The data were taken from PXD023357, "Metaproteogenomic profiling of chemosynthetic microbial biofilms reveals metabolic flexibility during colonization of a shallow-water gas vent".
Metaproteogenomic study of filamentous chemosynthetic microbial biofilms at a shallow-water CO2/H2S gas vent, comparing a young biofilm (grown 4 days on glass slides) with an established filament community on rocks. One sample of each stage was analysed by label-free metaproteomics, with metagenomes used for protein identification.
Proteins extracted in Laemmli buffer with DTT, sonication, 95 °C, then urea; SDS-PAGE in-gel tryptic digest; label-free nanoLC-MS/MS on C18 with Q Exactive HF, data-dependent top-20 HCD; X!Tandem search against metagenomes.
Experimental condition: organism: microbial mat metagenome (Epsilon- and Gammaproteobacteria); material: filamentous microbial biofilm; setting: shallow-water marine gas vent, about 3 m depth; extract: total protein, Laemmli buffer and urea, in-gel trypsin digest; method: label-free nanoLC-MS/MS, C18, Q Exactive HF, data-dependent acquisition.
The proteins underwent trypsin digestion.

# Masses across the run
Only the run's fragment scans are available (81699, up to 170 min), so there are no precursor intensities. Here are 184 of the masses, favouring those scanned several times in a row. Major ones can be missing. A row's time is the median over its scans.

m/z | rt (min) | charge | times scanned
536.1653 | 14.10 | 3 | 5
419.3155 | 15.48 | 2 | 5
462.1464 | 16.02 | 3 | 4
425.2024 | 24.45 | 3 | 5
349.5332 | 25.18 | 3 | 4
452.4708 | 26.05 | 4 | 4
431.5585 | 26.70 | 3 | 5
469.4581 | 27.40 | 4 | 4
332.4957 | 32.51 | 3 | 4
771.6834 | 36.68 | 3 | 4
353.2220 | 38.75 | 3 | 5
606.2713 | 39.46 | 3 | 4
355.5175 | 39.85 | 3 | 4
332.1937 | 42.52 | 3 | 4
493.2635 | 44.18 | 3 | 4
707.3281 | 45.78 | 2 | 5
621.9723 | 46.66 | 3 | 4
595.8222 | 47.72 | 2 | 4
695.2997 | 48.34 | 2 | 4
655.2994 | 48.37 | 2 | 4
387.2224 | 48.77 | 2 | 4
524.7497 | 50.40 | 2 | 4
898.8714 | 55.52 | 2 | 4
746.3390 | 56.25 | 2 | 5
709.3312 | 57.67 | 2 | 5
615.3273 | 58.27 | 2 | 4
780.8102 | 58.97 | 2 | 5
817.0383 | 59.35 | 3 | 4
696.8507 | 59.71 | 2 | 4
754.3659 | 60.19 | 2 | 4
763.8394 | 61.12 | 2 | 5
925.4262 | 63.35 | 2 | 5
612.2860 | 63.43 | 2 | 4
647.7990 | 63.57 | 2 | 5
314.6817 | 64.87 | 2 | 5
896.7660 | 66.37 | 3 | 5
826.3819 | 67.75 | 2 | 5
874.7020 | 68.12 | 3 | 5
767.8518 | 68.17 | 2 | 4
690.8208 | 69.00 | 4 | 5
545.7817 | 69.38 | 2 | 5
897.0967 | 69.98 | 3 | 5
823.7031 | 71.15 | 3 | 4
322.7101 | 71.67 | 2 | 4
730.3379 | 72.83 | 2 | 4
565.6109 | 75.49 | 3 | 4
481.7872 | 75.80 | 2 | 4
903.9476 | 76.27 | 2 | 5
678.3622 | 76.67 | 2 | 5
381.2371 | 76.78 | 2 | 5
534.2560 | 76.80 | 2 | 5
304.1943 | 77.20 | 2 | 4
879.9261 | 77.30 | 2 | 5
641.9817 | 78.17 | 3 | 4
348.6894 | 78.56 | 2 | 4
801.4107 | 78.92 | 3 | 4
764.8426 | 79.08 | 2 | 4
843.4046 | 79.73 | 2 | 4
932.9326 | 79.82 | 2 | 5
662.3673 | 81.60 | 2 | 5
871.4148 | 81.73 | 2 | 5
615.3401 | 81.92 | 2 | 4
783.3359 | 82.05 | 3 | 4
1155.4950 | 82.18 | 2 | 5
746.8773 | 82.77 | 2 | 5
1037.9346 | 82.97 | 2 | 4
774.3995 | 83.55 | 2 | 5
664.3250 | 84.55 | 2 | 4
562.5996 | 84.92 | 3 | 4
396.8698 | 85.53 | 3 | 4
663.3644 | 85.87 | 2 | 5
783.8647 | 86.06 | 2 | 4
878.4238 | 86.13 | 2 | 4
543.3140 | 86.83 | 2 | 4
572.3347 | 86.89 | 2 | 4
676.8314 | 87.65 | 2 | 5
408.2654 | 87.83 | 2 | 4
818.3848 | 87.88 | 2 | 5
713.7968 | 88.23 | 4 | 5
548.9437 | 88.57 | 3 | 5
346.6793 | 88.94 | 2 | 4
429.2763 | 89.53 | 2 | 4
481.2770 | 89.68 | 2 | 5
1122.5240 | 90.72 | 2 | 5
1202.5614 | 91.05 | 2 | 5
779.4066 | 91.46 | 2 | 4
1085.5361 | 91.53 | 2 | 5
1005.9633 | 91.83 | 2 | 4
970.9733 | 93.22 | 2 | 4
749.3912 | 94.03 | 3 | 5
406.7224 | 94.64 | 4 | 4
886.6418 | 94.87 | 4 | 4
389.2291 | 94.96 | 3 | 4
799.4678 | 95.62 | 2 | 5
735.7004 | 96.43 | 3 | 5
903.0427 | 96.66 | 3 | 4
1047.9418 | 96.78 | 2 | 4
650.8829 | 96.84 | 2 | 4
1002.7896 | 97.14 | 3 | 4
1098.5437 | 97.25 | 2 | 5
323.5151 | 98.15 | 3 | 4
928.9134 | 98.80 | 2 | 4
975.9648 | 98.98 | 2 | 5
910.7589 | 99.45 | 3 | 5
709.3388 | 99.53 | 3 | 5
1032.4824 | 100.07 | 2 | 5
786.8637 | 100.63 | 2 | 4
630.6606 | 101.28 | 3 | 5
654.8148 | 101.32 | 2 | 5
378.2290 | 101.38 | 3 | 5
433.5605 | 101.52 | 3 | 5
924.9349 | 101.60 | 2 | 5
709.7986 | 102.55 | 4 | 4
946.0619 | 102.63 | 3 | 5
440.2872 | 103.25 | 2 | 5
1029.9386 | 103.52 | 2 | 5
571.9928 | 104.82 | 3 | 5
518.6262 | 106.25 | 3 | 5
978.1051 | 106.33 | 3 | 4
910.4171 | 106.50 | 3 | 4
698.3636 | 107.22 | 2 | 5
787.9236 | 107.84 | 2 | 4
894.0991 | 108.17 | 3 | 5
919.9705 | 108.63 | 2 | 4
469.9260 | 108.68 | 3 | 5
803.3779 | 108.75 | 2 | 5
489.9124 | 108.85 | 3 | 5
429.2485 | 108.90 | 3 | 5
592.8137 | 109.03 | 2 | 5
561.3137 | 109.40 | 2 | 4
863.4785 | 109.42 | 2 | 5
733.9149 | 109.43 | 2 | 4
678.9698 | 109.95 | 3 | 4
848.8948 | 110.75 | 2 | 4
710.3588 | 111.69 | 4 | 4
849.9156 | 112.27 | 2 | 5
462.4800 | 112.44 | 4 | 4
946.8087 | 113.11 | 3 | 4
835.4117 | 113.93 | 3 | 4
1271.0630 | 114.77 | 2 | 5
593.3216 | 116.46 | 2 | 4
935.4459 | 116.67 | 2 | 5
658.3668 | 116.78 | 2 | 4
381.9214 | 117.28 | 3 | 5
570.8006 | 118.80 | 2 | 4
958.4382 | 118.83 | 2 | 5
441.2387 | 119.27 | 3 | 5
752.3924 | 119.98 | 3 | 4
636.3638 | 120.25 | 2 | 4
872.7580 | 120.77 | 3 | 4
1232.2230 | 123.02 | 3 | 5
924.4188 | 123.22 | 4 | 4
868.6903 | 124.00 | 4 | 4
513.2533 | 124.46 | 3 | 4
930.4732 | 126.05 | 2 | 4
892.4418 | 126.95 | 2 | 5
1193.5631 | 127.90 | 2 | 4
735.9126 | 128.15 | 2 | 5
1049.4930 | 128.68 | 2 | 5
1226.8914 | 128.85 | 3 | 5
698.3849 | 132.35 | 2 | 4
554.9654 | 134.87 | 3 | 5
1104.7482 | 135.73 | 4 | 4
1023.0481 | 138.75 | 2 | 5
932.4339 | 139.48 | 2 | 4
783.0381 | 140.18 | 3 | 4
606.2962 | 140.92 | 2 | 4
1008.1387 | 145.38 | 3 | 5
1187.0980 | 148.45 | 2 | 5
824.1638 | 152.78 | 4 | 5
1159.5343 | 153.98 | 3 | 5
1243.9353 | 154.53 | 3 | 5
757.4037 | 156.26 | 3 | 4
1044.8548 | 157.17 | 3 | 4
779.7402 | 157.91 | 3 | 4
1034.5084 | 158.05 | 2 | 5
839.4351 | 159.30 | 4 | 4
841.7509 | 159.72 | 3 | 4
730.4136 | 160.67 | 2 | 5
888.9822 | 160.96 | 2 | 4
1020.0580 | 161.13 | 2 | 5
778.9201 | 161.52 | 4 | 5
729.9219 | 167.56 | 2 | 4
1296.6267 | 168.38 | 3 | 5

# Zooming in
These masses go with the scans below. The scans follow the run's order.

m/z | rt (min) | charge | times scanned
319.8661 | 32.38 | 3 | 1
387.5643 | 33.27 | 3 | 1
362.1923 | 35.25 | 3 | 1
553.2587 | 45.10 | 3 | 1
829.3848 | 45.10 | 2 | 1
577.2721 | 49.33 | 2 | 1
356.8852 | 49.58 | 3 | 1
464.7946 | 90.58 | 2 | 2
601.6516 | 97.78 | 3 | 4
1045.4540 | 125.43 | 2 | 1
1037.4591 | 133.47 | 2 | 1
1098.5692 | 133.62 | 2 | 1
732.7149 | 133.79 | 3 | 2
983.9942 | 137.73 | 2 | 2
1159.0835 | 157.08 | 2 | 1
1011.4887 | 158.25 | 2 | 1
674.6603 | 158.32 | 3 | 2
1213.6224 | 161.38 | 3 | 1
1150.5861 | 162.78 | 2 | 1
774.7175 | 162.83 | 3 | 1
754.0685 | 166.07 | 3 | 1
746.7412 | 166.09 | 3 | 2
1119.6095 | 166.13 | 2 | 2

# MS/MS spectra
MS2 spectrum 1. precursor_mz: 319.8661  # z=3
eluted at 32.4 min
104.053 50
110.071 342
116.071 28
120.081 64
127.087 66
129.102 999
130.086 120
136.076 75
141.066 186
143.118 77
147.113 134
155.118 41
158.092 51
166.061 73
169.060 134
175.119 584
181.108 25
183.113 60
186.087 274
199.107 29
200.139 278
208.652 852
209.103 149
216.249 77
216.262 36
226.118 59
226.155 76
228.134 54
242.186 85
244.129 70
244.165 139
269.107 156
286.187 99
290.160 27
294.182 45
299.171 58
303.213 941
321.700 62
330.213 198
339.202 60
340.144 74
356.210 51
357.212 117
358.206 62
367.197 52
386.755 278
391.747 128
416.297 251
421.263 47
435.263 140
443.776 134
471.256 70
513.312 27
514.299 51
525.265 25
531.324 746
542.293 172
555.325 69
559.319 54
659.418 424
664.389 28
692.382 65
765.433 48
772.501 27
Hits:
- ANLKDIKR [99%]
Explained peaks: 303.213 -> y2 | 208.652 -> y3++ | 531.324 -> y4 | 175.119 -> y1 | 659.418 -> y5 | 200.139 -> y3-NH3++ | 386.755 -> y6++ | 186.087 -> b2 | 416.297 -> y3 | 330.213 -> y5++ | 542.293 -> b5 | 435.263 -> y7-NH3++ | 443.776 -> y7++ | 169.060 -> b2-NH3 | 357.212 -> int. LKD | 286.187 -> y2-NH3 | 242.186 -> int. LK | 244.129 -> int. KD | 471.256 -> int. NLKD | 321.700 -> y5-NH3++ | 299.171 -> b3 | 228.134 -> int. NL | 514.299 -> y4-NH3 | 158.092 -> a2 | 772.501 -> y6 | 513.312 -> y4-H2O | 525.265 -> b5-NH3

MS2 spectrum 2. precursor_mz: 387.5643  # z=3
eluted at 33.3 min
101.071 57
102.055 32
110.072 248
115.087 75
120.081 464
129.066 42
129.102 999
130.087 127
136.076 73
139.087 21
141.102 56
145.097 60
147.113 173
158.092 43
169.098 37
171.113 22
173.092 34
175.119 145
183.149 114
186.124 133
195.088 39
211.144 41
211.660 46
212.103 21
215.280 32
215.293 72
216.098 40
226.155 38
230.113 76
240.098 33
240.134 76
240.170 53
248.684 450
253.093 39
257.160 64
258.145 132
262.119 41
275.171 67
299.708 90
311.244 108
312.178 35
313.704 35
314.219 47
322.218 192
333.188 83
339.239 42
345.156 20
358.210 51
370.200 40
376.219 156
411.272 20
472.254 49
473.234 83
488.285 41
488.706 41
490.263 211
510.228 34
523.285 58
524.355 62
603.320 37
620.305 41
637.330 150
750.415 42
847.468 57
Hits:
- GKKPIFNTQK [99%]
Explained peaks: 129.102 -> y1-H2O | 120.081 -> Imm-F | 490.263 -> y4 | 147.113 -> y1 | 376.219 -> y3 | 637.330 -> y5 | 186.124 -> b2 | 258.145 -> y2-NH3 | 130.087 -> y1-NH3 | 473.234 -> y4-NH3 | 275.171 -> y2 | 257.160 -> y2-H2O | 524.355 -> b5 | 101.071 -> Imm-Q | 847.468 -> y7 | 358.210 -> y3-H2O | 472.254 -> y4-H2O | 314.219 -> b3 | 339.239 -> int. KPI | 750.415 -> y6 | 488.285 -> y8++ | 620.305 -> y5-NH3 | 169.098 -> b2-NH3 | 411.272 -> b4

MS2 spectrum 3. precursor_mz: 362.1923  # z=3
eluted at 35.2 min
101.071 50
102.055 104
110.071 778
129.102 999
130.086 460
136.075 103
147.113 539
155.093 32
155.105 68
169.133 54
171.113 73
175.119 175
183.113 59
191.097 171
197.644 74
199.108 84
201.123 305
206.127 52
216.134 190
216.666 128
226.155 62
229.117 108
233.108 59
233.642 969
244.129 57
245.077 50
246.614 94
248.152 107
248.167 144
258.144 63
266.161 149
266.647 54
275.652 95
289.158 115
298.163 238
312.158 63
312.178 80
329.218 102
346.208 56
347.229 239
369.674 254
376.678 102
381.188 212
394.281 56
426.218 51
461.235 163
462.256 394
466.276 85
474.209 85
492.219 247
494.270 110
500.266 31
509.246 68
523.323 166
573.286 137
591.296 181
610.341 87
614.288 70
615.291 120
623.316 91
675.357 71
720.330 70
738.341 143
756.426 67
Hits: no confident match

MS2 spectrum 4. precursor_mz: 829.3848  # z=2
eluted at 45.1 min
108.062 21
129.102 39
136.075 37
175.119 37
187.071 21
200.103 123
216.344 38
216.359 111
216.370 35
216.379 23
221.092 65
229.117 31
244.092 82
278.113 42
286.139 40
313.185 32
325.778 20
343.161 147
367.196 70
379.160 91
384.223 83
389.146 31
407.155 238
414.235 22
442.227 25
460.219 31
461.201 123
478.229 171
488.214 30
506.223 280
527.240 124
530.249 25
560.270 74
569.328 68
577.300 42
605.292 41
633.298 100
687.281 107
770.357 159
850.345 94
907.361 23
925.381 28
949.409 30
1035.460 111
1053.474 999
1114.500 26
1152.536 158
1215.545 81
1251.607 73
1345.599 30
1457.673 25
Hits:
- YGGEVVPADHHEYGK [99%]
Explained peaks: 1053.474 -> y9 | 506.223 -> b5 | 407.155 -> b4 | 478.229 -> y4-H2O | 770.357 -> y6 | 1152.536 -> y10 | 343.161 -> int. GGEV | 527.240 -> y9++ | 1035.460 -> y9-H2O | 687.281 -> int. PADHHE | 633.298 -> y5 | 379.160 -> a4 | 244.092 -> int. GGE | 1251.607 -> y11 | 367.196 -> y3 | 221.092 -> b2 | 577.300 -> a6 | 278.113 -> b3 | 605.292 -> b6 | 286.139 -> int. GEV | 129.102 -> y1-H2O | 136.075 -> Imm-Y | 389.146 -> b4-H2O | 229.117 -> int. EV | 488.214 -> b5-H2O | 187.071 -> int. GE

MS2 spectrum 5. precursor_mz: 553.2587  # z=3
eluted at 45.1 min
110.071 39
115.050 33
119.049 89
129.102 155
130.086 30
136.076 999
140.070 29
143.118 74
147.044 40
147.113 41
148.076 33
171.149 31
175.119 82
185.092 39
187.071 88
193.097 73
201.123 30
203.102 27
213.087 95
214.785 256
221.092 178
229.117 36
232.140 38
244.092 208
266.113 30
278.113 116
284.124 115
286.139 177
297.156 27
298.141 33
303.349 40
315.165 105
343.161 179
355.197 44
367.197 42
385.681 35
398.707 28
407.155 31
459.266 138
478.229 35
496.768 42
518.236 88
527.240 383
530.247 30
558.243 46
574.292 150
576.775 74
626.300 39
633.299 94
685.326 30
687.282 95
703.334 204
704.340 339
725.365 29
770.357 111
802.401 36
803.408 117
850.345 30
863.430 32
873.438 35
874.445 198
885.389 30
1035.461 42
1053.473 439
The same neutral mass as scan 4, at another charge and at about the same time. Shared peaks include scan 4's b2, b3, b4, y3, y5, y6, y9 and y9++.
Hits:
- YGGEVVPADHHEYGK [99%]
Explained peaks: 136.076 -> Imm-Y | 1053.473 -> y9 | 527.240 -> y9++ | 244.092 -> int. GGE | 343.161 -> int. GGEV | 221.092 -> b2 | 286.139 -> int. GEV | 129.102 -> y1-H2O | 278.113 -> b3 | 284.124 -> int. PAD | 770.357 -> y6 | 687.282 -> int. PADHHE | 633.299 -> y5 | 518.236 -> y9-H2O++ | 187.071 -> int. GE | 576.775 -> y10++ | 193.097 -> a2 | 558.243 -> int. PADHH | 367.197 -> y3 | 1035.461 -> y9-H2O | 147.113 -> y1 | 110.071 -> Imm-H | 229.117 -> int. EV | 385.681 -> y6++ | 478.229 -> y4-H2O | 115.050 -> int. GG | 407.155 -> b4 | 130.086 -> y1-NH3 | 885.389 -> y7 | 201.123 -> int. EV-CO

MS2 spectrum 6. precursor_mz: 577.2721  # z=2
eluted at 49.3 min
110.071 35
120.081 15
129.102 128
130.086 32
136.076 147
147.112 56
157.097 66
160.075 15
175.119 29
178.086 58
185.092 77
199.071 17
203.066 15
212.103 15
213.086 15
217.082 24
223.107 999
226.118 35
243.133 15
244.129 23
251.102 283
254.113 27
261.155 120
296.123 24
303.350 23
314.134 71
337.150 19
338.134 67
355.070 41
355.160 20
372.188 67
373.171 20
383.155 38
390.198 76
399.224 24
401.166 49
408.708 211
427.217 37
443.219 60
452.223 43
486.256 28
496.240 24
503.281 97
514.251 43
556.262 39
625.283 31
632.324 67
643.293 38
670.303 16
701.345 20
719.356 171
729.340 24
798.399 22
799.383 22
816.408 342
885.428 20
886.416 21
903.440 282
Hits:
- SYSPSEIENK [99%]
Explained peaks: 223.107 -> a2 | 816.408 -> y7 | 251.102 -> b2 | 903.440 -> y8 | 408.708 -> y7++ | 719.356 -> y6 | 136.076 -> Imm-Y | 129.102 -> y1-H2O | 261.155 -> y2 | 503.281 -> y4 | 185.092 -> int. SP | 390.198 -> y3 | 314.134 -> int. PSE | 372.188 -> y3-H2O | 632.324 -> y5 | 338.134 -> b3 | 157.097 -> int. SP-CO | 443.219 -> y8-H2O++ | 147.112 -> y1 | 401.166 -> int. SPSE | 452.223 -> y8++ | 556.262 -> int. PSEIE | 427.217 -> int. PSEI | 130.086 -> y1-NH3 | 486.256 -> y4-NH3 | 296.123 -> int. PSE-H2O | 217.082 -> int. SE | 244.129 -> y2-NH3 | 798.399 -> y7-H2O | 799.383 -> y7-NH3 | 886.416 -> y8-NH3 | 885.428 -> y8-H2O | 701.345 -> y6-H2O | 373.171 -> y3-NH3 | 199.071 -> int. SE-H2O | 670.303 -> int. PSEIEN | 243.133 -> int. EI

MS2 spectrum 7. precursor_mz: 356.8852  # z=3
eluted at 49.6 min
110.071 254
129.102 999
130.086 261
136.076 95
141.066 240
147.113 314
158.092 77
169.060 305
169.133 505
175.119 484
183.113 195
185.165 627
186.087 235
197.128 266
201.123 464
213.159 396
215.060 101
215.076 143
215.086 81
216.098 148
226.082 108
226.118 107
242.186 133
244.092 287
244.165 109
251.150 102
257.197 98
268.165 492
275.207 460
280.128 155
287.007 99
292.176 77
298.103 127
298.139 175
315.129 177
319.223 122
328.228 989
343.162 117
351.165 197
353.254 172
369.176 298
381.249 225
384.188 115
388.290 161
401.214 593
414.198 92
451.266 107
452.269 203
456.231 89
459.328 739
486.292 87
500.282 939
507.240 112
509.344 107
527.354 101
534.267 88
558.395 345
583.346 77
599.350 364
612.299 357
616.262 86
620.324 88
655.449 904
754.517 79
Hits:
- ANEVPVAIKK [99%]
Explained peaks: 129.102 -> y1-H2O | 328.228 -> y6++ | 655.449 -> y6 | 459.328 -> y4 | 268.165 -> int. PVA | 275.207 -> y2 | 558.395 -> y5 | 147.113 -> y1 | 169.060 -> b2-NH3 | 130.086 -> y1-NH3 | 186.087 -> b2 | 381.249 -> int. PVAI | 315.129 -> b3 | 388.290 -> y3 | 298.103 -> b3-NH3 | 343.162 -> int. NEV | 509.344 -> int. PVAIK | 257.197 -> y2-H2O | 414.198 -> b4 | 754.517 -> y7 | 158.092 -> a2

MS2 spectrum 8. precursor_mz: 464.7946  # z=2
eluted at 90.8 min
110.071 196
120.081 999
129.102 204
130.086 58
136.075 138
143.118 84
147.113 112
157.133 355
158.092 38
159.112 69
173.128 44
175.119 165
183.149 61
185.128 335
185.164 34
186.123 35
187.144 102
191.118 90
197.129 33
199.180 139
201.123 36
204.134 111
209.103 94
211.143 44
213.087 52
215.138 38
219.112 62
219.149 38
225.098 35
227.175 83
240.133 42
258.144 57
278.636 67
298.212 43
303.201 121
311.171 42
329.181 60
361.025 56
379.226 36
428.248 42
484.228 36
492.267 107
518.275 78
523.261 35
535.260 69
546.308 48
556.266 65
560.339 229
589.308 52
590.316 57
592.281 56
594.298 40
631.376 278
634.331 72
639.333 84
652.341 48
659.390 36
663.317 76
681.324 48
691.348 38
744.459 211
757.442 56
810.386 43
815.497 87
Hits:
- LAIAGSIVGK [50%]
- LALAGSIVGK [50%]
Leucine and isoleucine cannot be told apart here.
Explained peaks for the leading candidate: 157.133 -> a2 | 185.128 -> b2 | 631.376 -> y7 | 560.339 -> y6 | 744.459 -> y8 | 129.102 -> y1-H2O | 303.201 -> y3 | 147.113 -> y1 | 204.134 -> y2 | 815.497 -> y9 | 329.181 -> int. IAGS | 130.086 -> y1-NH3 | 258.144 -> int. GSI | 298.212 -> b3 | 240.133 -> int. GSI-H2O | 186.123 -> y2-H2O

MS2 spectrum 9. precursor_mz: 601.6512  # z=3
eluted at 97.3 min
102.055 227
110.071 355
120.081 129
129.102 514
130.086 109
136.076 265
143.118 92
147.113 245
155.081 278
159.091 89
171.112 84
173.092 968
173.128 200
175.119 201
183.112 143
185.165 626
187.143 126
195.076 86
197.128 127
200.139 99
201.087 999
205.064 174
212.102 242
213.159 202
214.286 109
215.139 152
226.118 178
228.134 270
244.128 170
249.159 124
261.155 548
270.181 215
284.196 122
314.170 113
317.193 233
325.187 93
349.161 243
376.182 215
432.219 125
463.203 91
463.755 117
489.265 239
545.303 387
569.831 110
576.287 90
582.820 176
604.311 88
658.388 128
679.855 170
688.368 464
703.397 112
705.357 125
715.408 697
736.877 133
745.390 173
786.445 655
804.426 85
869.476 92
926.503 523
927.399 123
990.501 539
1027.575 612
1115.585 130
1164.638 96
Hits:
- AEINPNHPNLTILDNK [99%]
Explained peaks: 201.087 -> b2 | 173.092 -> a2 | 1027.575 -> y9 | 261.155 -> y2 | 129.102 -> y1-H2O | 688.368 -> y12++ | 110.071 -> Imm-H | 147.113 -> y1 | 349.161 -> int. PNH | 489.265 -> y4 | 102.055 -> Imm-E | 376.182 -> y3 | 582.820 -> y10++ | 745.390 -> y13++ | 244.128 -> y2-NH3 | 679.855 -> y12-NH3++ | 736.877 -> y13-NH3++ | 314.170 -> b3 | 703.397 -> y6 | 130.086 -> y1-NH3 | 1164.638 -> y10 | 325.187 -> int. INP | 463.203 -> int. NPNH
Probable co-eluting peptide: VLGM[Oxidation]AGILDAAR, 2+, precursor 601.83. Ions: 175.119 -> y1 | 213.159 -> b2 | 270.181 -> b3 | 317.193 -> y3 | 432.219 -> y4 | 545.303 -> y5 | 658.388 -> y6 | 715.408 -> y7 | 786.445 -> y8 | 990.501 -> y10

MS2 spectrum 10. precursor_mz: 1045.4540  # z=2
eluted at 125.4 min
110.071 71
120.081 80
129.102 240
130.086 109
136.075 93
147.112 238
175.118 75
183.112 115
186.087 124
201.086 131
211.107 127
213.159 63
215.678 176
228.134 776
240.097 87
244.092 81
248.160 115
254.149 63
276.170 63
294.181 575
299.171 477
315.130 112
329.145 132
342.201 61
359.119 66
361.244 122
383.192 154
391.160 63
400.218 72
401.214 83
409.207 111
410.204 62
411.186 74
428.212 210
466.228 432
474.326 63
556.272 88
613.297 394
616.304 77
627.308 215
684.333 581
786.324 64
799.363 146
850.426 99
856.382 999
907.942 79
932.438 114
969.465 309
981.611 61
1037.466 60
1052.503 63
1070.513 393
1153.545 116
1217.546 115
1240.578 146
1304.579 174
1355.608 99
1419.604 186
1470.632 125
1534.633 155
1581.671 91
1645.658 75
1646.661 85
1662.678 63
Hits:
- LNAEQDDSM[Oxidation]TLGDAFGDFK [99%]
Explained peaks: 856.382 -> y8 | 228.134 -> b2 | 684.333 -> y6 | 294.181 -> y2 | 299.171 -> b3 | 466.228 -> y4 | 613.297 -> y5 | 1070.513 -> y10 | 969.465 -> y9 | 129.102 -> y1-H2O | 147.112 -> y1 | 428.212 -> b4 | 1419.604 -> y13 | 1304.579 -> y12 | 1534.633 -> y14 | 799.363 -> y7 | 1240.578 -> y12-CH4SO | 329.145 -> int. AEQ | 201.086 -> int. AE | 211.107 -> b2-NH3 | 1470.632 -> y14-CH4SO | 186.087 -> int. NA | 1153.545 -> y11-CH4SO | 1217.546 -> y11 | 315.130 -> int. NAE | 409.207 -> y3 | 130.086 -> y1-NH3 | 1355.608 -> y13-CH4SO | 556.272 -> b5 | 1646.661 -> y15-NH3 iso1 | 244.092 -> int. QD | 120.081 -> Imm-F | 1645.658 -> y15-NH3 | 411.186 -> b4-NH3 | 400.218 -> a4 | 359.119 -> int. QDD | 786.324 -> b7 | 276.170 -> y2-H2O | 391.160 -> int. GDAF | 1052.503 -> y10-H2O | 1662.678 -> y15 | 410.204 -> b4-H2O

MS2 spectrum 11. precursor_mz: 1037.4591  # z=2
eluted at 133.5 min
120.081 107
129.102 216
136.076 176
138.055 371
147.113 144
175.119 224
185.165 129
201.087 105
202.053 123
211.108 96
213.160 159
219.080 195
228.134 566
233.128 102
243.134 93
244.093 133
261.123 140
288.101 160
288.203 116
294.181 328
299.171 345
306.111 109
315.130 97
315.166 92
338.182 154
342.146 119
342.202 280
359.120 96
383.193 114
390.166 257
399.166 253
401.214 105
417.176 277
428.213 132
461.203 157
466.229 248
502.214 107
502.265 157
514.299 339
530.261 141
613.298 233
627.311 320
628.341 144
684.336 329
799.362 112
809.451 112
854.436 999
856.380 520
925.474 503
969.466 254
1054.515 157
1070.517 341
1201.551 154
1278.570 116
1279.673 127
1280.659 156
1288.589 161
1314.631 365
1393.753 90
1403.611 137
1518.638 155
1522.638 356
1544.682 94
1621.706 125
Against scan 10, the neutral mass is about 15.99 Da lighter. Shared peaks include that scan's y2, y4, y5, y6, y7, y8, y9 and y10. Shifted by that mass: scan 10's y11 to 1201.551, y12 to 1288.589, y13 to 1403.611, y14 to 1518.638.
Hits:
- LNAEQDDSMTLGDAFGDFK [99%]
Explained peaks: 228.134 -> b2 | 856.380 -> y8 | 299.171 -> b3 | 1070.517 -> y10 | 684.336 -> y6 | 294.181 -> y2 | 969.466 -> y9 | 466.229 -> y4 | 613.298 -> y5 | 129.102 -> y1-H2O | 1288.589 -> y12 | 1518.638 -> y14 | 1201.551 -> y11 | 147.113 -> y1 | 1403.611 -> y13 | 244.093 -> int. GDA | 428.213 -> b4 | 799.362 -> y7 | 120.081 -> Imm-F | 315.130 -> int. NAE | 211.108 -> b2-NH3 | 359.120 -> int. QDD

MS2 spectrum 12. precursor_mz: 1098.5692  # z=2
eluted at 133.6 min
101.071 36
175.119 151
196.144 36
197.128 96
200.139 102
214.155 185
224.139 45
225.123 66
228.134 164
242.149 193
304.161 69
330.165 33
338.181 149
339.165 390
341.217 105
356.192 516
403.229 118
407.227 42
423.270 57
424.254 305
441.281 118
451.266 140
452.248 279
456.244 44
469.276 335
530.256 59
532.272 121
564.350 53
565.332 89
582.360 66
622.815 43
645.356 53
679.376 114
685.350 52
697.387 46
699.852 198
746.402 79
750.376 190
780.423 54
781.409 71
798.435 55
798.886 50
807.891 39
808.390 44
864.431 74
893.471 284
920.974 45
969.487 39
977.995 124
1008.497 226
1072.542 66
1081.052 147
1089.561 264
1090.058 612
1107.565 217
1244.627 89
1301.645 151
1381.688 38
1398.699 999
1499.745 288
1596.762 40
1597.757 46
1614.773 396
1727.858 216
Hits:
- QINIIDTPGHVDFTIEVER [85%]
- QINLIDTPGHVDFTIEVER [15%]
Leucine and isoleucine cannot be told apart here.
Explained peaks for the leading candidate: 1398.699 -> y12 | 1090.058 -> precursor-NH3++ | 356.192 -> b3 | 1614.773 -> y14 | 339.165 -> b3-NH3 | 469.276 -> b4 | 1499.745 -> y13 | 893.471 -> y7 | 452.248 -> b4-NH3 | 1089.561 -> b10 | 1008.497 -> y8 | 1107.565 -> y9 | 1727.858 -> y15 | 699.852 -> y12++ | 242.149 -> b2 | 750.376 -> y13++ | 214.155 -> a2 | 228.134 -> int. IN | 1301.645 -> y11 | 175.119 -> y1 | 338.181 -> b3-H2O | 451.266 -> b4-H2O | 977.995 -> y17++ | 532.272 -> y4 | 441.281 -> a4 | 403.229 -> y3 | 679.376 -> b6-H2O | 341.217 -> int. INI | 200.139 -> int. IN-CO | 1244.627 -> y10 | 565.332 -> b5-NH3 | 746.402 -> y6 | 864.431 -> y15++ | 781.409 -> b7-NH3 | 304.161 -> y2 | 225.123 -> b2-NH3 | 582.360 -> b5 | 1072.542 -> b10-NH3 | 798.435 -> b7 | 780.423 -> b7-H2O | 645.356 -> y5 | 564.350 -> b5-H2O | 798.886 -> y14-H2O++ | 697.387 -> b6 | 1597.757 -> y14-NH3 | 224.139 -> b2-H2O | 920.974 -> y16++ | 456.244 -> int. NIID | 808.390 -> y14++ iso1 | 622.815 -> y10++ | 1596.762 -> y14-H2O | 807.891 -> y14++ | 969.487 -> y17-NH3++ | 101.071 -> a1 | 330.165 -> int. IDT

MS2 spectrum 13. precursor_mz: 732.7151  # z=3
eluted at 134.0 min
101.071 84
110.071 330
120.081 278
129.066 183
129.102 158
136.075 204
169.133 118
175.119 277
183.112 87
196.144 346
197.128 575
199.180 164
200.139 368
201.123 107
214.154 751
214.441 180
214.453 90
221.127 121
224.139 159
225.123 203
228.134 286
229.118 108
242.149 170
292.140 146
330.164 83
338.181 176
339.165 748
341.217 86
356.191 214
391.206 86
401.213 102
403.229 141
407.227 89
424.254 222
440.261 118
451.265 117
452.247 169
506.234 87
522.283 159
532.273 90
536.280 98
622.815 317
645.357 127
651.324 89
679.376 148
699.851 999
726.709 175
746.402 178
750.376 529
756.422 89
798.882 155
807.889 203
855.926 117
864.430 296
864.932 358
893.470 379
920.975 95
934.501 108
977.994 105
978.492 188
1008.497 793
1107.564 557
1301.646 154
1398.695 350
Same neutral mass as scan 12, in a different charge state and at about the same time. Shared peaks include that scan's y11, y12, y12++, y13++, y14++, y15++, y16++ and y17++.
Hits:
- QINIIDTPGHVDFTIEVER [85%]
- QINLIDTPGHVDFTIEVER [15%]
Leucine and isoleucine cannot be told apart here.
Explained peaks for the leading candidate: 699.851 -> y12++ | 1008.497 -> y8 | 214.154 -> a2 | 339.165 -> b3-NH3 | 1107.564 -> y9 | 750.376 -> y13++ | 893.470 -> y7 | 200.139 -> int. IN-CO | 864.932 -> y15++ iso1 | 1398.695 -> y12 | 110.071 -> Imm-H | 622.815 -> y10++ | 864.430 -> y15++ | 228.134 -> int. IN | 120.081 -> Imm-F | 175.119 -> y1 | 356.191 -> b3 | 225.123 -> b2-NH3 | 807.889 -> y14++ | 978.492 -> y17++ iso1 | 746.402 -> y6 | 338.181 -> b3-H2O | 726.709 -> precursor-H2O+++ | 242.149 -> b2 | 452.247 -> b4-NH3 | 224.139 -> b2-H2O | 798.882 -> y14-H2O++ | 1301.646 -> y11 | 679.376 -> b6-H2O | 292.140 -> int. PGH | 403.229 -> y3 | 645.357 -> y5 | 855.926 -> y15-NH3++ | 451.265 -> b4-H2O | 934.501 -> b9-H2O | 229.118 -> int. ID | 201.123 -> int. ID-CO | 977.994 -> y17++ | 536.280 -> b10-H2O++ | 920.975 -> y16++ | 532.273 -> y4 | 651.324 -> y11++ | 506.234 -> int. PGHVD | 341.217 -> int. INI | 391.206 -> int. PGHV | 101.071 -> a1 | 330.164 -> int. IDT

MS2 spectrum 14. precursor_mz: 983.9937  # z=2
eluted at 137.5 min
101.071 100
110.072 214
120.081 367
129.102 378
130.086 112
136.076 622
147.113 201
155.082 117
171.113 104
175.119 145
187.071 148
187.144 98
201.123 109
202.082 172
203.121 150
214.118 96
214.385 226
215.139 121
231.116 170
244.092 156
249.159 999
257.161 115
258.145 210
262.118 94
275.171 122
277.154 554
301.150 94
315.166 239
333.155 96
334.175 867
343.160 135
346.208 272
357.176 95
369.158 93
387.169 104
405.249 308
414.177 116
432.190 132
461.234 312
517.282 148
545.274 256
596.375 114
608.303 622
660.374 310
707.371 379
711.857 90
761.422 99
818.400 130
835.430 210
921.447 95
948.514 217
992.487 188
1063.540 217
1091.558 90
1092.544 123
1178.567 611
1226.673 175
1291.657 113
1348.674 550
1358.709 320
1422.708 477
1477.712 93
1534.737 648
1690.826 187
Hits:
- MVSNLPSFVAC[Carbamidomethyl]TPLGVM[Oxidation]K [99%]
Explained peaks: 1422.708 -> y13 | 129.102 -> y1-H2O | 120.081 -> Imm-F | 1358.709 -> y13-CH4SO | 660.374 -> y6 | 545.274 -> b5 | 147.113 -> y1 | 992.487 -> y9 | 231.116 -> b2 | 203.121 -> a2 | 517.282 -> a5 | 432.190 -> b4 | 414.177 -> b4-H2O | 596.375 -> y6-CH4SO | 130.086 -> y1-NH3 | 761.422 -> y7 | 921.447 -> y8 | 711.857 -> y13++ | 1091.558 -> y10

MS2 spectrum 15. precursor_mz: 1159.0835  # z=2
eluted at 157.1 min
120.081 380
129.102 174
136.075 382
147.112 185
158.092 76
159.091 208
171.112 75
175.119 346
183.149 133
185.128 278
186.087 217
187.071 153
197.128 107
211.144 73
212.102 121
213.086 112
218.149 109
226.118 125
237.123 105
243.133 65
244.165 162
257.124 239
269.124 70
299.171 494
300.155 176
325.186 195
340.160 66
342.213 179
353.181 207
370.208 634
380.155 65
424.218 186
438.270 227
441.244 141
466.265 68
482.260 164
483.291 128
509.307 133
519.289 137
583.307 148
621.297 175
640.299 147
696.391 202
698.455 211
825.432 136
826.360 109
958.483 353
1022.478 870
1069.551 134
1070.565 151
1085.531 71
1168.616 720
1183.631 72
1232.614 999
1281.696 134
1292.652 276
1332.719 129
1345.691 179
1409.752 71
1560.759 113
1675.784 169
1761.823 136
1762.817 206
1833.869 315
Hits:
- GELFGPGNAQLPLPPMLM[Oxidation]FDR selected as M+1 [40%]
- GELFGPGNAQLPLPPM[Oxidation]LMFDR selected as M+1 [35%]
Same sequence; the site is what is uncertain.
Explained peaks for the leading candidate: 1232.614 -> y10 | 1022.478 -> y8 | 1168.616 -> y10-CH4SO | 120.081 -> Imm-F | 958.483 -> y8-CH4SO | 175.119 -> y1 | 1345.691 -> y11 | 300.155 -> b3 | 187.071 -> b2 | 1281.696 -> y11-CH4SO | 212.102 -> int. GPG | 158.092 -> y1-NH3 | 1409.752 -> y12-CH4SO | 269.124 -> int. PGN | 340.160 -> int. PGNA

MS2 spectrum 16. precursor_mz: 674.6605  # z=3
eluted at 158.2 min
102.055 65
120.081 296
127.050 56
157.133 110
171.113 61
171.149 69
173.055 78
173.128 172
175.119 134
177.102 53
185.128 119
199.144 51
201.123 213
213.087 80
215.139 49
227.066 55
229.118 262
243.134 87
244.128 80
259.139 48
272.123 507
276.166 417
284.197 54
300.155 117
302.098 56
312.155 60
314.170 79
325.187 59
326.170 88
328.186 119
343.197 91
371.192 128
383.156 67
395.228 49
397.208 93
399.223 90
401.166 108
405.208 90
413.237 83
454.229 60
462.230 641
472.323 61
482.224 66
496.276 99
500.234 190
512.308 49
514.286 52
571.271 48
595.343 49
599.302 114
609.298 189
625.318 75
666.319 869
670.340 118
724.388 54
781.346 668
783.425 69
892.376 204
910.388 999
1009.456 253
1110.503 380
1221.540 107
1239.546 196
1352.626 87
Hits:
- GDLVEVALDTVEDGFGETR [98%]
Explained peaks: 910.388 -> y8 | 666.319 -> y6 | 781.346 -> y7 | 462.230 -> y4 | 276.166 -> y2 | 1110.503 -> y10 | 120.081 -> Imm-F | 229.118 -> int. DL | 1009.456 -> y9 | 201.123 -> int. TV | 892.376 -> y8-H2O | 609.298 -> y5 | 173.128 -> int. TV-CO | 175.119 -> y1 | 328.186 -> int. DLV | 185.128 -> int. AL | 300.155 -> int. EVA | 157.133 -> int. AL-CO | 401.166 -> int. VEDG | 399.223 -> int. VEVA | 405.208 -> y3 | 413.237 -> int. EVAL | 173.055 -> b2 | 102.055 -> Imm-E | 171.113 -> int. VA | 302.098 -> int. EDG | 284.197 -> int. VAL | 259.139 -> y2-NH3

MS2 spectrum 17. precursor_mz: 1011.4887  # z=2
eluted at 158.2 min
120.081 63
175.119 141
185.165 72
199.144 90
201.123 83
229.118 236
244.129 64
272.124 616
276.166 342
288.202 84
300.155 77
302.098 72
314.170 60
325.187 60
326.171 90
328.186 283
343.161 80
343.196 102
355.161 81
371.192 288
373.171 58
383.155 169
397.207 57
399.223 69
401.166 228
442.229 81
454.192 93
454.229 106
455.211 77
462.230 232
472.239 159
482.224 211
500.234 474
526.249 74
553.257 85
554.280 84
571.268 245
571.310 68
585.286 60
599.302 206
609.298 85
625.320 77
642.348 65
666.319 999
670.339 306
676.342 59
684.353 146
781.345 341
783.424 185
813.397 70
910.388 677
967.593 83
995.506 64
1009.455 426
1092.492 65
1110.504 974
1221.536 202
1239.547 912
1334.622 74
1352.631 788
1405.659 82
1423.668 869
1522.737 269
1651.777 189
The same neutral mass as scan 16, at another charge and at about the same time. Recurring here: scan 16's y2, y4, y5, y6, y7, y8, y9 and y10.
Hits:
- GDLVEVALDTVEDGFGETR [95%]
Explained peaks: 666.319 -> y6 | 1110.504 -> y10 | 910.388 -> y8 | 1009.455 -> y9 | 276.166 -> y2 | 781.345 -> y7 | 328.186 -> int. DLV | 462.230 -> y4 | 401.166 -> int. VEDG | 684.353 -> b7 | 175.119 -> y1 | 609.298 -> y5 | 300.155 -> int. EVA | 302.098 -> int. EDG | 399.223 -> int. VEVA | 1092.492 -> y10-H2O | 995.506 -> b10-H2O | 120.081 -> Imm-F

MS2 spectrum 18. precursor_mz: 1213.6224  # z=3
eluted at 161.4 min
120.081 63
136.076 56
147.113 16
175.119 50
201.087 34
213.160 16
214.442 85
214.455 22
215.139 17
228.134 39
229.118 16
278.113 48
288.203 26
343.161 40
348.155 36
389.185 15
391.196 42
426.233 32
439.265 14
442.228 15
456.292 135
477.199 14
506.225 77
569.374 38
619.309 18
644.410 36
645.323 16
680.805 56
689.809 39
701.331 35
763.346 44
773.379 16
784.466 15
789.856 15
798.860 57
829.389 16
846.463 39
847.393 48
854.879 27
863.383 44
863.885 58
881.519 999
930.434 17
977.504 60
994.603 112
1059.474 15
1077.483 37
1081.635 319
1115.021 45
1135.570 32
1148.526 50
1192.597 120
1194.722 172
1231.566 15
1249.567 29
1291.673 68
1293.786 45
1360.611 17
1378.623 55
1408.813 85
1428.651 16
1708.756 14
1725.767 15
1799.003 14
Hits:
- LAGM[Oxidation]TGTAQTEASEFAQIYSLDVISIPTN[Deamidated]IPILR selected as M+1 [40%]
- LAGM[Oxidation]TGTAQTEASEFAQ[Deamidated]IYSLDVISIPTNIPILR selected as M+1 [10%]
- LAGM[Oxidation]TGTAQTEASEFAQIYSLDVISIPTNIPILR selected as M+2 [5%]
The extra dalton could be deamidation or an isotope peak.
Explained peaks for the leading candidate: 120.081 -> Imm-F | 136.076 -> Imm-Y | 175.119 -> y1 | 1148.526 -> b12 | 847.393 -> b9 | 1077.483 -> b11 | 701.331 -> b8-H2O | 426.233 -> b5-CH4SO | 288.203 -> y2 | 930.434 -> b10-H2O | 829.389 -> b9-H2O | 389.185 -> b4 | 1059.474 -> b11-H2O

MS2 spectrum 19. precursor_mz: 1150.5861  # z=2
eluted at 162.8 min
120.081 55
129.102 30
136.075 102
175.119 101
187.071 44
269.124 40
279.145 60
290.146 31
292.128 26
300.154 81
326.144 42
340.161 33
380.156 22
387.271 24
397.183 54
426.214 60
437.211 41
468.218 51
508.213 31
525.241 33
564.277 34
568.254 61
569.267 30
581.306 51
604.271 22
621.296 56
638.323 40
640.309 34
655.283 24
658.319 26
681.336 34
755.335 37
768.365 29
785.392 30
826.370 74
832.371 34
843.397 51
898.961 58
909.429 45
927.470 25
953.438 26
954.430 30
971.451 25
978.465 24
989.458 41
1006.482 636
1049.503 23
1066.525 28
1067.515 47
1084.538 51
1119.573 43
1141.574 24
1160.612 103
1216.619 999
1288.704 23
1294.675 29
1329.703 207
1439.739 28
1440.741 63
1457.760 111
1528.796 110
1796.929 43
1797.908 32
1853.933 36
Hits:
- GELFGPGNAQLPLPPMLMFDR [99%]
Explained peaks: 1216.619 -> y10 | 1006.482 -> y8 | 1329.703 -> y11 | 1457.760 -> y12 | 1528.796 -> y13 | 175.119 -> y1 | 300.154 -> b3 | 826.370 -> b9-NH3 | 1440.741 -> y12-NH3 | 568.254 -> y4 | 898.961 -> y16++ | 120.081 -> Imm-F | 1084.538 -> b11 | 581.306 -> int. PGNAQL | 468.218 -> int. PGNAQ | 843.397 -> b9 | 1067.515 -> b11-NH3 | 909.429 -> y7 | 187.071 -> b2 | 1119.573 -> y9 | 326.144 -> int. GPGN | 989.458 -> y8-NH3 | 437.211 -> y3 | 269.124 -> int. PGN | 755.335 -> b8-NH3 | 1853.933 -> y17 | 640.309 -> b7-H2O | 681.336 -> y5 | 340.161 -> int. PGNA | 290.146 -> y2 | 954.430 -> b10-NH3 | 1294.675 -> b13 | 1439.739 -> y12-H2O | 1066.525 -> b11-H2O | 658.319 -> b7 | 953.438 -> b10-H2O | 971.451 -> b10 | 927.470 -> y17++ | 1141.574 -> precursor-H2O++

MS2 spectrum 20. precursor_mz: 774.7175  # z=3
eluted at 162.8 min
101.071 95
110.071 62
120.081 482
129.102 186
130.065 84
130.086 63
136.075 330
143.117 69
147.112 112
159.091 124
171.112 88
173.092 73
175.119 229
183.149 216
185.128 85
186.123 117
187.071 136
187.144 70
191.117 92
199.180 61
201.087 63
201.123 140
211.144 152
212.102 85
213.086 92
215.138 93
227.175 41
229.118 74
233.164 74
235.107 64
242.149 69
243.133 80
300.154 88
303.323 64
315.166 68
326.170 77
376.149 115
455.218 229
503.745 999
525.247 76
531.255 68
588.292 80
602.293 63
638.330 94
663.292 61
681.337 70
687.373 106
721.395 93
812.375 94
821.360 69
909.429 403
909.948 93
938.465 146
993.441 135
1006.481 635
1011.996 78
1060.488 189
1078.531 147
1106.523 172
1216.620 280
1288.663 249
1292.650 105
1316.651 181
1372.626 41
Hits: unassigned

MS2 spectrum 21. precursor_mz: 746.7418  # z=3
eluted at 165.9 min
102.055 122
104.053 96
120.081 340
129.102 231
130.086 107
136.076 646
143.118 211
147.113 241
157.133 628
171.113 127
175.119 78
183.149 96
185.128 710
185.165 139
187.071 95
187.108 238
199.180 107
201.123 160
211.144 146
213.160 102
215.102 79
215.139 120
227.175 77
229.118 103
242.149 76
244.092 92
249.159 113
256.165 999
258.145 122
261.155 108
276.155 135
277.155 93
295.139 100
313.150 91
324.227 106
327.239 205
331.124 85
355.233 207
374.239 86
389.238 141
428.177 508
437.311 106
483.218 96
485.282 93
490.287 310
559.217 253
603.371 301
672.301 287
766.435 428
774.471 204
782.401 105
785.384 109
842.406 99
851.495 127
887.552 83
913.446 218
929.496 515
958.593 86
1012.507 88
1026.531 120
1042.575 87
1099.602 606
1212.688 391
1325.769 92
Hits:
- AIAVPSQDMILGLYYLTLEK [99%]
Explained peaks: 256.165 -> b3 | 185.128 -> b2 | 136.076 -> Imm-Y | 157.133 -> a2 | 1099.602 -> y9 | 929.496 -> y7 | 428.177 -> int. PSQD | 766.435 -> y6 | 1212.688 -> y10 | 490.287 -> y4 | 603.371 -> y5 | 672.301 -> int. PSQDMI | 559.217 -> int. PSQDM | 147.113 -> y1 | 129.102 -> y1-H2O | 913.446 -> b9 | 143.118 -> int. AV-CO | 355.233 -> b4 | 327.239 -> a4 | 389.238 -> y3 | 276.155 -> y2 | 171.113 -> int. AV | 102.055 -> Imm-E | 258.145 -> y2-H2O | 215.139 -> int. LT | 1026.531 -> b10 | 249.159 -> int. LY-CO | 130.086 -> y1-NH3 | 199.180 -> int. IL-CO | 782.401 -> b8 | 295.139 -> int. PSQ-H2O | 104.053 -> Imm-M | 277.155 -> int. LY | 244.092 -> int. QD | 1325.769 -> y11 | 313.150 -> int. PSQ | 1042.575 -> y8 | 331.124 -> int. SQD | 227.175 -> int. IL

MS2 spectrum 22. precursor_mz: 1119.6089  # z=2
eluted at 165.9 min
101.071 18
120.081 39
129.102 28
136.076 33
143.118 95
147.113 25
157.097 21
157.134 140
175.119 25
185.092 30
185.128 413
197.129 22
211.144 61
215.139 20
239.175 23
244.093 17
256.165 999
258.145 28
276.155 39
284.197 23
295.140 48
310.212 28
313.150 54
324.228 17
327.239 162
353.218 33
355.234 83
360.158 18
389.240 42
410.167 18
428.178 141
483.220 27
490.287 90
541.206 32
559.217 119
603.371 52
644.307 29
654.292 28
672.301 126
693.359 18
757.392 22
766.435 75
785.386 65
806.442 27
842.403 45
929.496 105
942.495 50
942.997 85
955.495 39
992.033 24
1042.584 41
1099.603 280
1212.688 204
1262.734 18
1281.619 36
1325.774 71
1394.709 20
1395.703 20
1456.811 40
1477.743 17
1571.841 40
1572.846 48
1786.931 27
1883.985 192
The same neutral mass as scan 21, in a different charge state and at about the same time. Recurring here: that scan's y4, y5, y6, y7, y8, y9, y10 and y11.
Hits:
- AIAVPSQDMILGLYYLTLEK [99%]
Explained peaks: 256.165 -> b3 | 185.128 -> b2 | 1099.603 -> y9 | 1212.688 -> y10 | 1883.985 -> y16 | 327.239 -> a4 | 428.178 -> int. PSQD | 157.134 -> a2 | 672.301 -> int. PSQDMI | 559.217 -> int. PSQDM | 929.496 -> y7 | 490.287 -> y4 | 942.997 -> y16++ iso1 | 355.234 -> b4 | 766.435 -> y6 | 1325.774 -> y11 | 313.150 -> int. PSQ | 603.371 -> y5 | 942.495 -> y16++ | 295.140 -> int. PSQ-H2O | 1572.846 -> y13 iso1 | 389.240 -> y3 | 1042.584 -> y8 | 1456.811 -> y12 | 1571.841 -> y13 | 276.155 -> y2 | 136.076 -> Imm-Y | 185.092 -> int. PS | 258.145 -> y2-H2O | 129.102 -> y1-H2O | 1786.931 -> y15 | 147.113 -> y1 | 992.033 -> y17++ | 284.197 -> int. IAV | 197.129 -> int. VP | 157.097 -> int. PS-CO | 215.139 -> int. LT | 360.158 -> int. DMI | 101.071 -> Imm-Q | 244.093 -> int. QD

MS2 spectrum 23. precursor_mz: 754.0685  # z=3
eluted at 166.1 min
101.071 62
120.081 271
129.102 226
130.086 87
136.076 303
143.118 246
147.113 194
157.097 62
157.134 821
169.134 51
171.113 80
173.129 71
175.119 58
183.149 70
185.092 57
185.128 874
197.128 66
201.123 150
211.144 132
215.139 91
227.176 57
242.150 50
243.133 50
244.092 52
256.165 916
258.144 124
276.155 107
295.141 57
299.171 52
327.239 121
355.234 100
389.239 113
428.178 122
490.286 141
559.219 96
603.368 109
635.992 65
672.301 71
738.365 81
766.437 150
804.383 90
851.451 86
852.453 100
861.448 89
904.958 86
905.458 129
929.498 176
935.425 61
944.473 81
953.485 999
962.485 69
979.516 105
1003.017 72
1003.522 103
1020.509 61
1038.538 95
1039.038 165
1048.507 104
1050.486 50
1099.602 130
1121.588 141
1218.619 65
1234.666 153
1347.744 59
Compared with scan 21, the neutral mass is about 21.98 Da heavier. Recurring here: scan 21's y1, y2, y3, y4, y5, y6, y7 and y9. Moved by the same mass: scan 21's b8 to 804.383, b9 to 935.425, b10 to 1048.507.
Hits:
- AIAVPSQDMILGLYYLTLEK plus a sodium ion in place of a proton (+21.982 Da), site not determined [90%]
Explained peaks: 953.485 -> y16++ | 256.165 -> b3 | 185.128 -> b2 | 157.134 -> a2 | 136.076 -> Imm-Y | 143.118 -> int. AV-CO | 129.102 -> y1-H2O | 147.113 -> y1 | 929.498 -> y7 | 1039.038 -> y18++ iso1 | 766.437 -> y6 | 490.286 -> y4 | 1099.602 -> y9 | 905.458 -> y15++ iso1 | 258.144 -> y2-H2O | 327.239 -> a4 | 389.239 -> y3 | 603.368 -> y5 | 276.155 -> y2 | 1048.507 -> b10 | 1003.522 -> y17++ iso1 | 355.234 -> b4 | 1038.538 -> y18++ | 215.139 -> int. LT | 804.383 -> b8 | 861.448 -> y14++ | 130.086 -> y1-NH3 | 904.958 -> y15++ | 944.473 -> y16-H2O++ | 171.113 -> int. AV | 1003.017 -> y17++ | 197.128 -> int. VP | 1218.619 -> b12 | 101.071 -> Imm-Q | 157.097 -> int. PS-CO | 935.425 -> b9 | 1020.509 -> a10 | 227.176 -> int. IL | 185.092 -> int. PS | 169.134 -> int. VP-CO | 243.133 -> int. LE

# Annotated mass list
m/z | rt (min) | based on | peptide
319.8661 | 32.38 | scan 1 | ANLKDIKR
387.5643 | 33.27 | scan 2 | GKKPIFNTQK
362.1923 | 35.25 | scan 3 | unassigned
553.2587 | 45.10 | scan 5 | YGGEVVPADHHEYGK
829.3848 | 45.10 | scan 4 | YGGEVVPADHHEYGK
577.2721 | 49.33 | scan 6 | SYSPSEIENK
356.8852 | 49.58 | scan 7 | ANEVPVAIKK
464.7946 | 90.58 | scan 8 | LAIAGSIVGK (I or L uncertain)
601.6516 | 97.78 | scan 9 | AEINPNHPNLTILDNK
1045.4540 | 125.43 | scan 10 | LNAEQDDSM[Oxidation]TLGDAFGDFK
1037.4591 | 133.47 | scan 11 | LNAEQDDSMTLGDAFGDFK
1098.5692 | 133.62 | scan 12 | QINIIDTPGHVDFTIEVER
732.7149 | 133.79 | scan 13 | QINIIDTPGHVDFTIEVER
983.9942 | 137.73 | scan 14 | MVSNLPSFVAC[Carbamidomethyl]TPLGVM[Oxidation]K
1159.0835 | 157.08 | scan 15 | GELFGPGNAQLPLPPMLM[Oxidation]FDR selected as M+1 (only a guess)
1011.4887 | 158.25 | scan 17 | GDLVEVALDTVEDGFGETR
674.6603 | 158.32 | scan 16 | GDLVEVALDTVEDGFGETR
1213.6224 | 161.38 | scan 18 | LAGM[Oxidation]TGTAQTEASEFAQIYSLDVISIPTN[Deamidated]IPILR selected as M+1 (only a guess)
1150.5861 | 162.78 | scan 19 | GELFGPGNAQLPLPPMLMFDR
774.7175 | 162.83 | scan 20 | unassigned
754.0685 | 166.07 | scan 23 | AIAVPSQDMILGLYYLTLEK + a sodium ion in place of a proton (+21.982 Da) (site open)
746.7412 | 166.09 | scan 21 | AIAVPSQDMILGLYYLTLEK
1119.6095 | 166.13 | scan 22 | AIAVPSQDMILGLYYLTLEK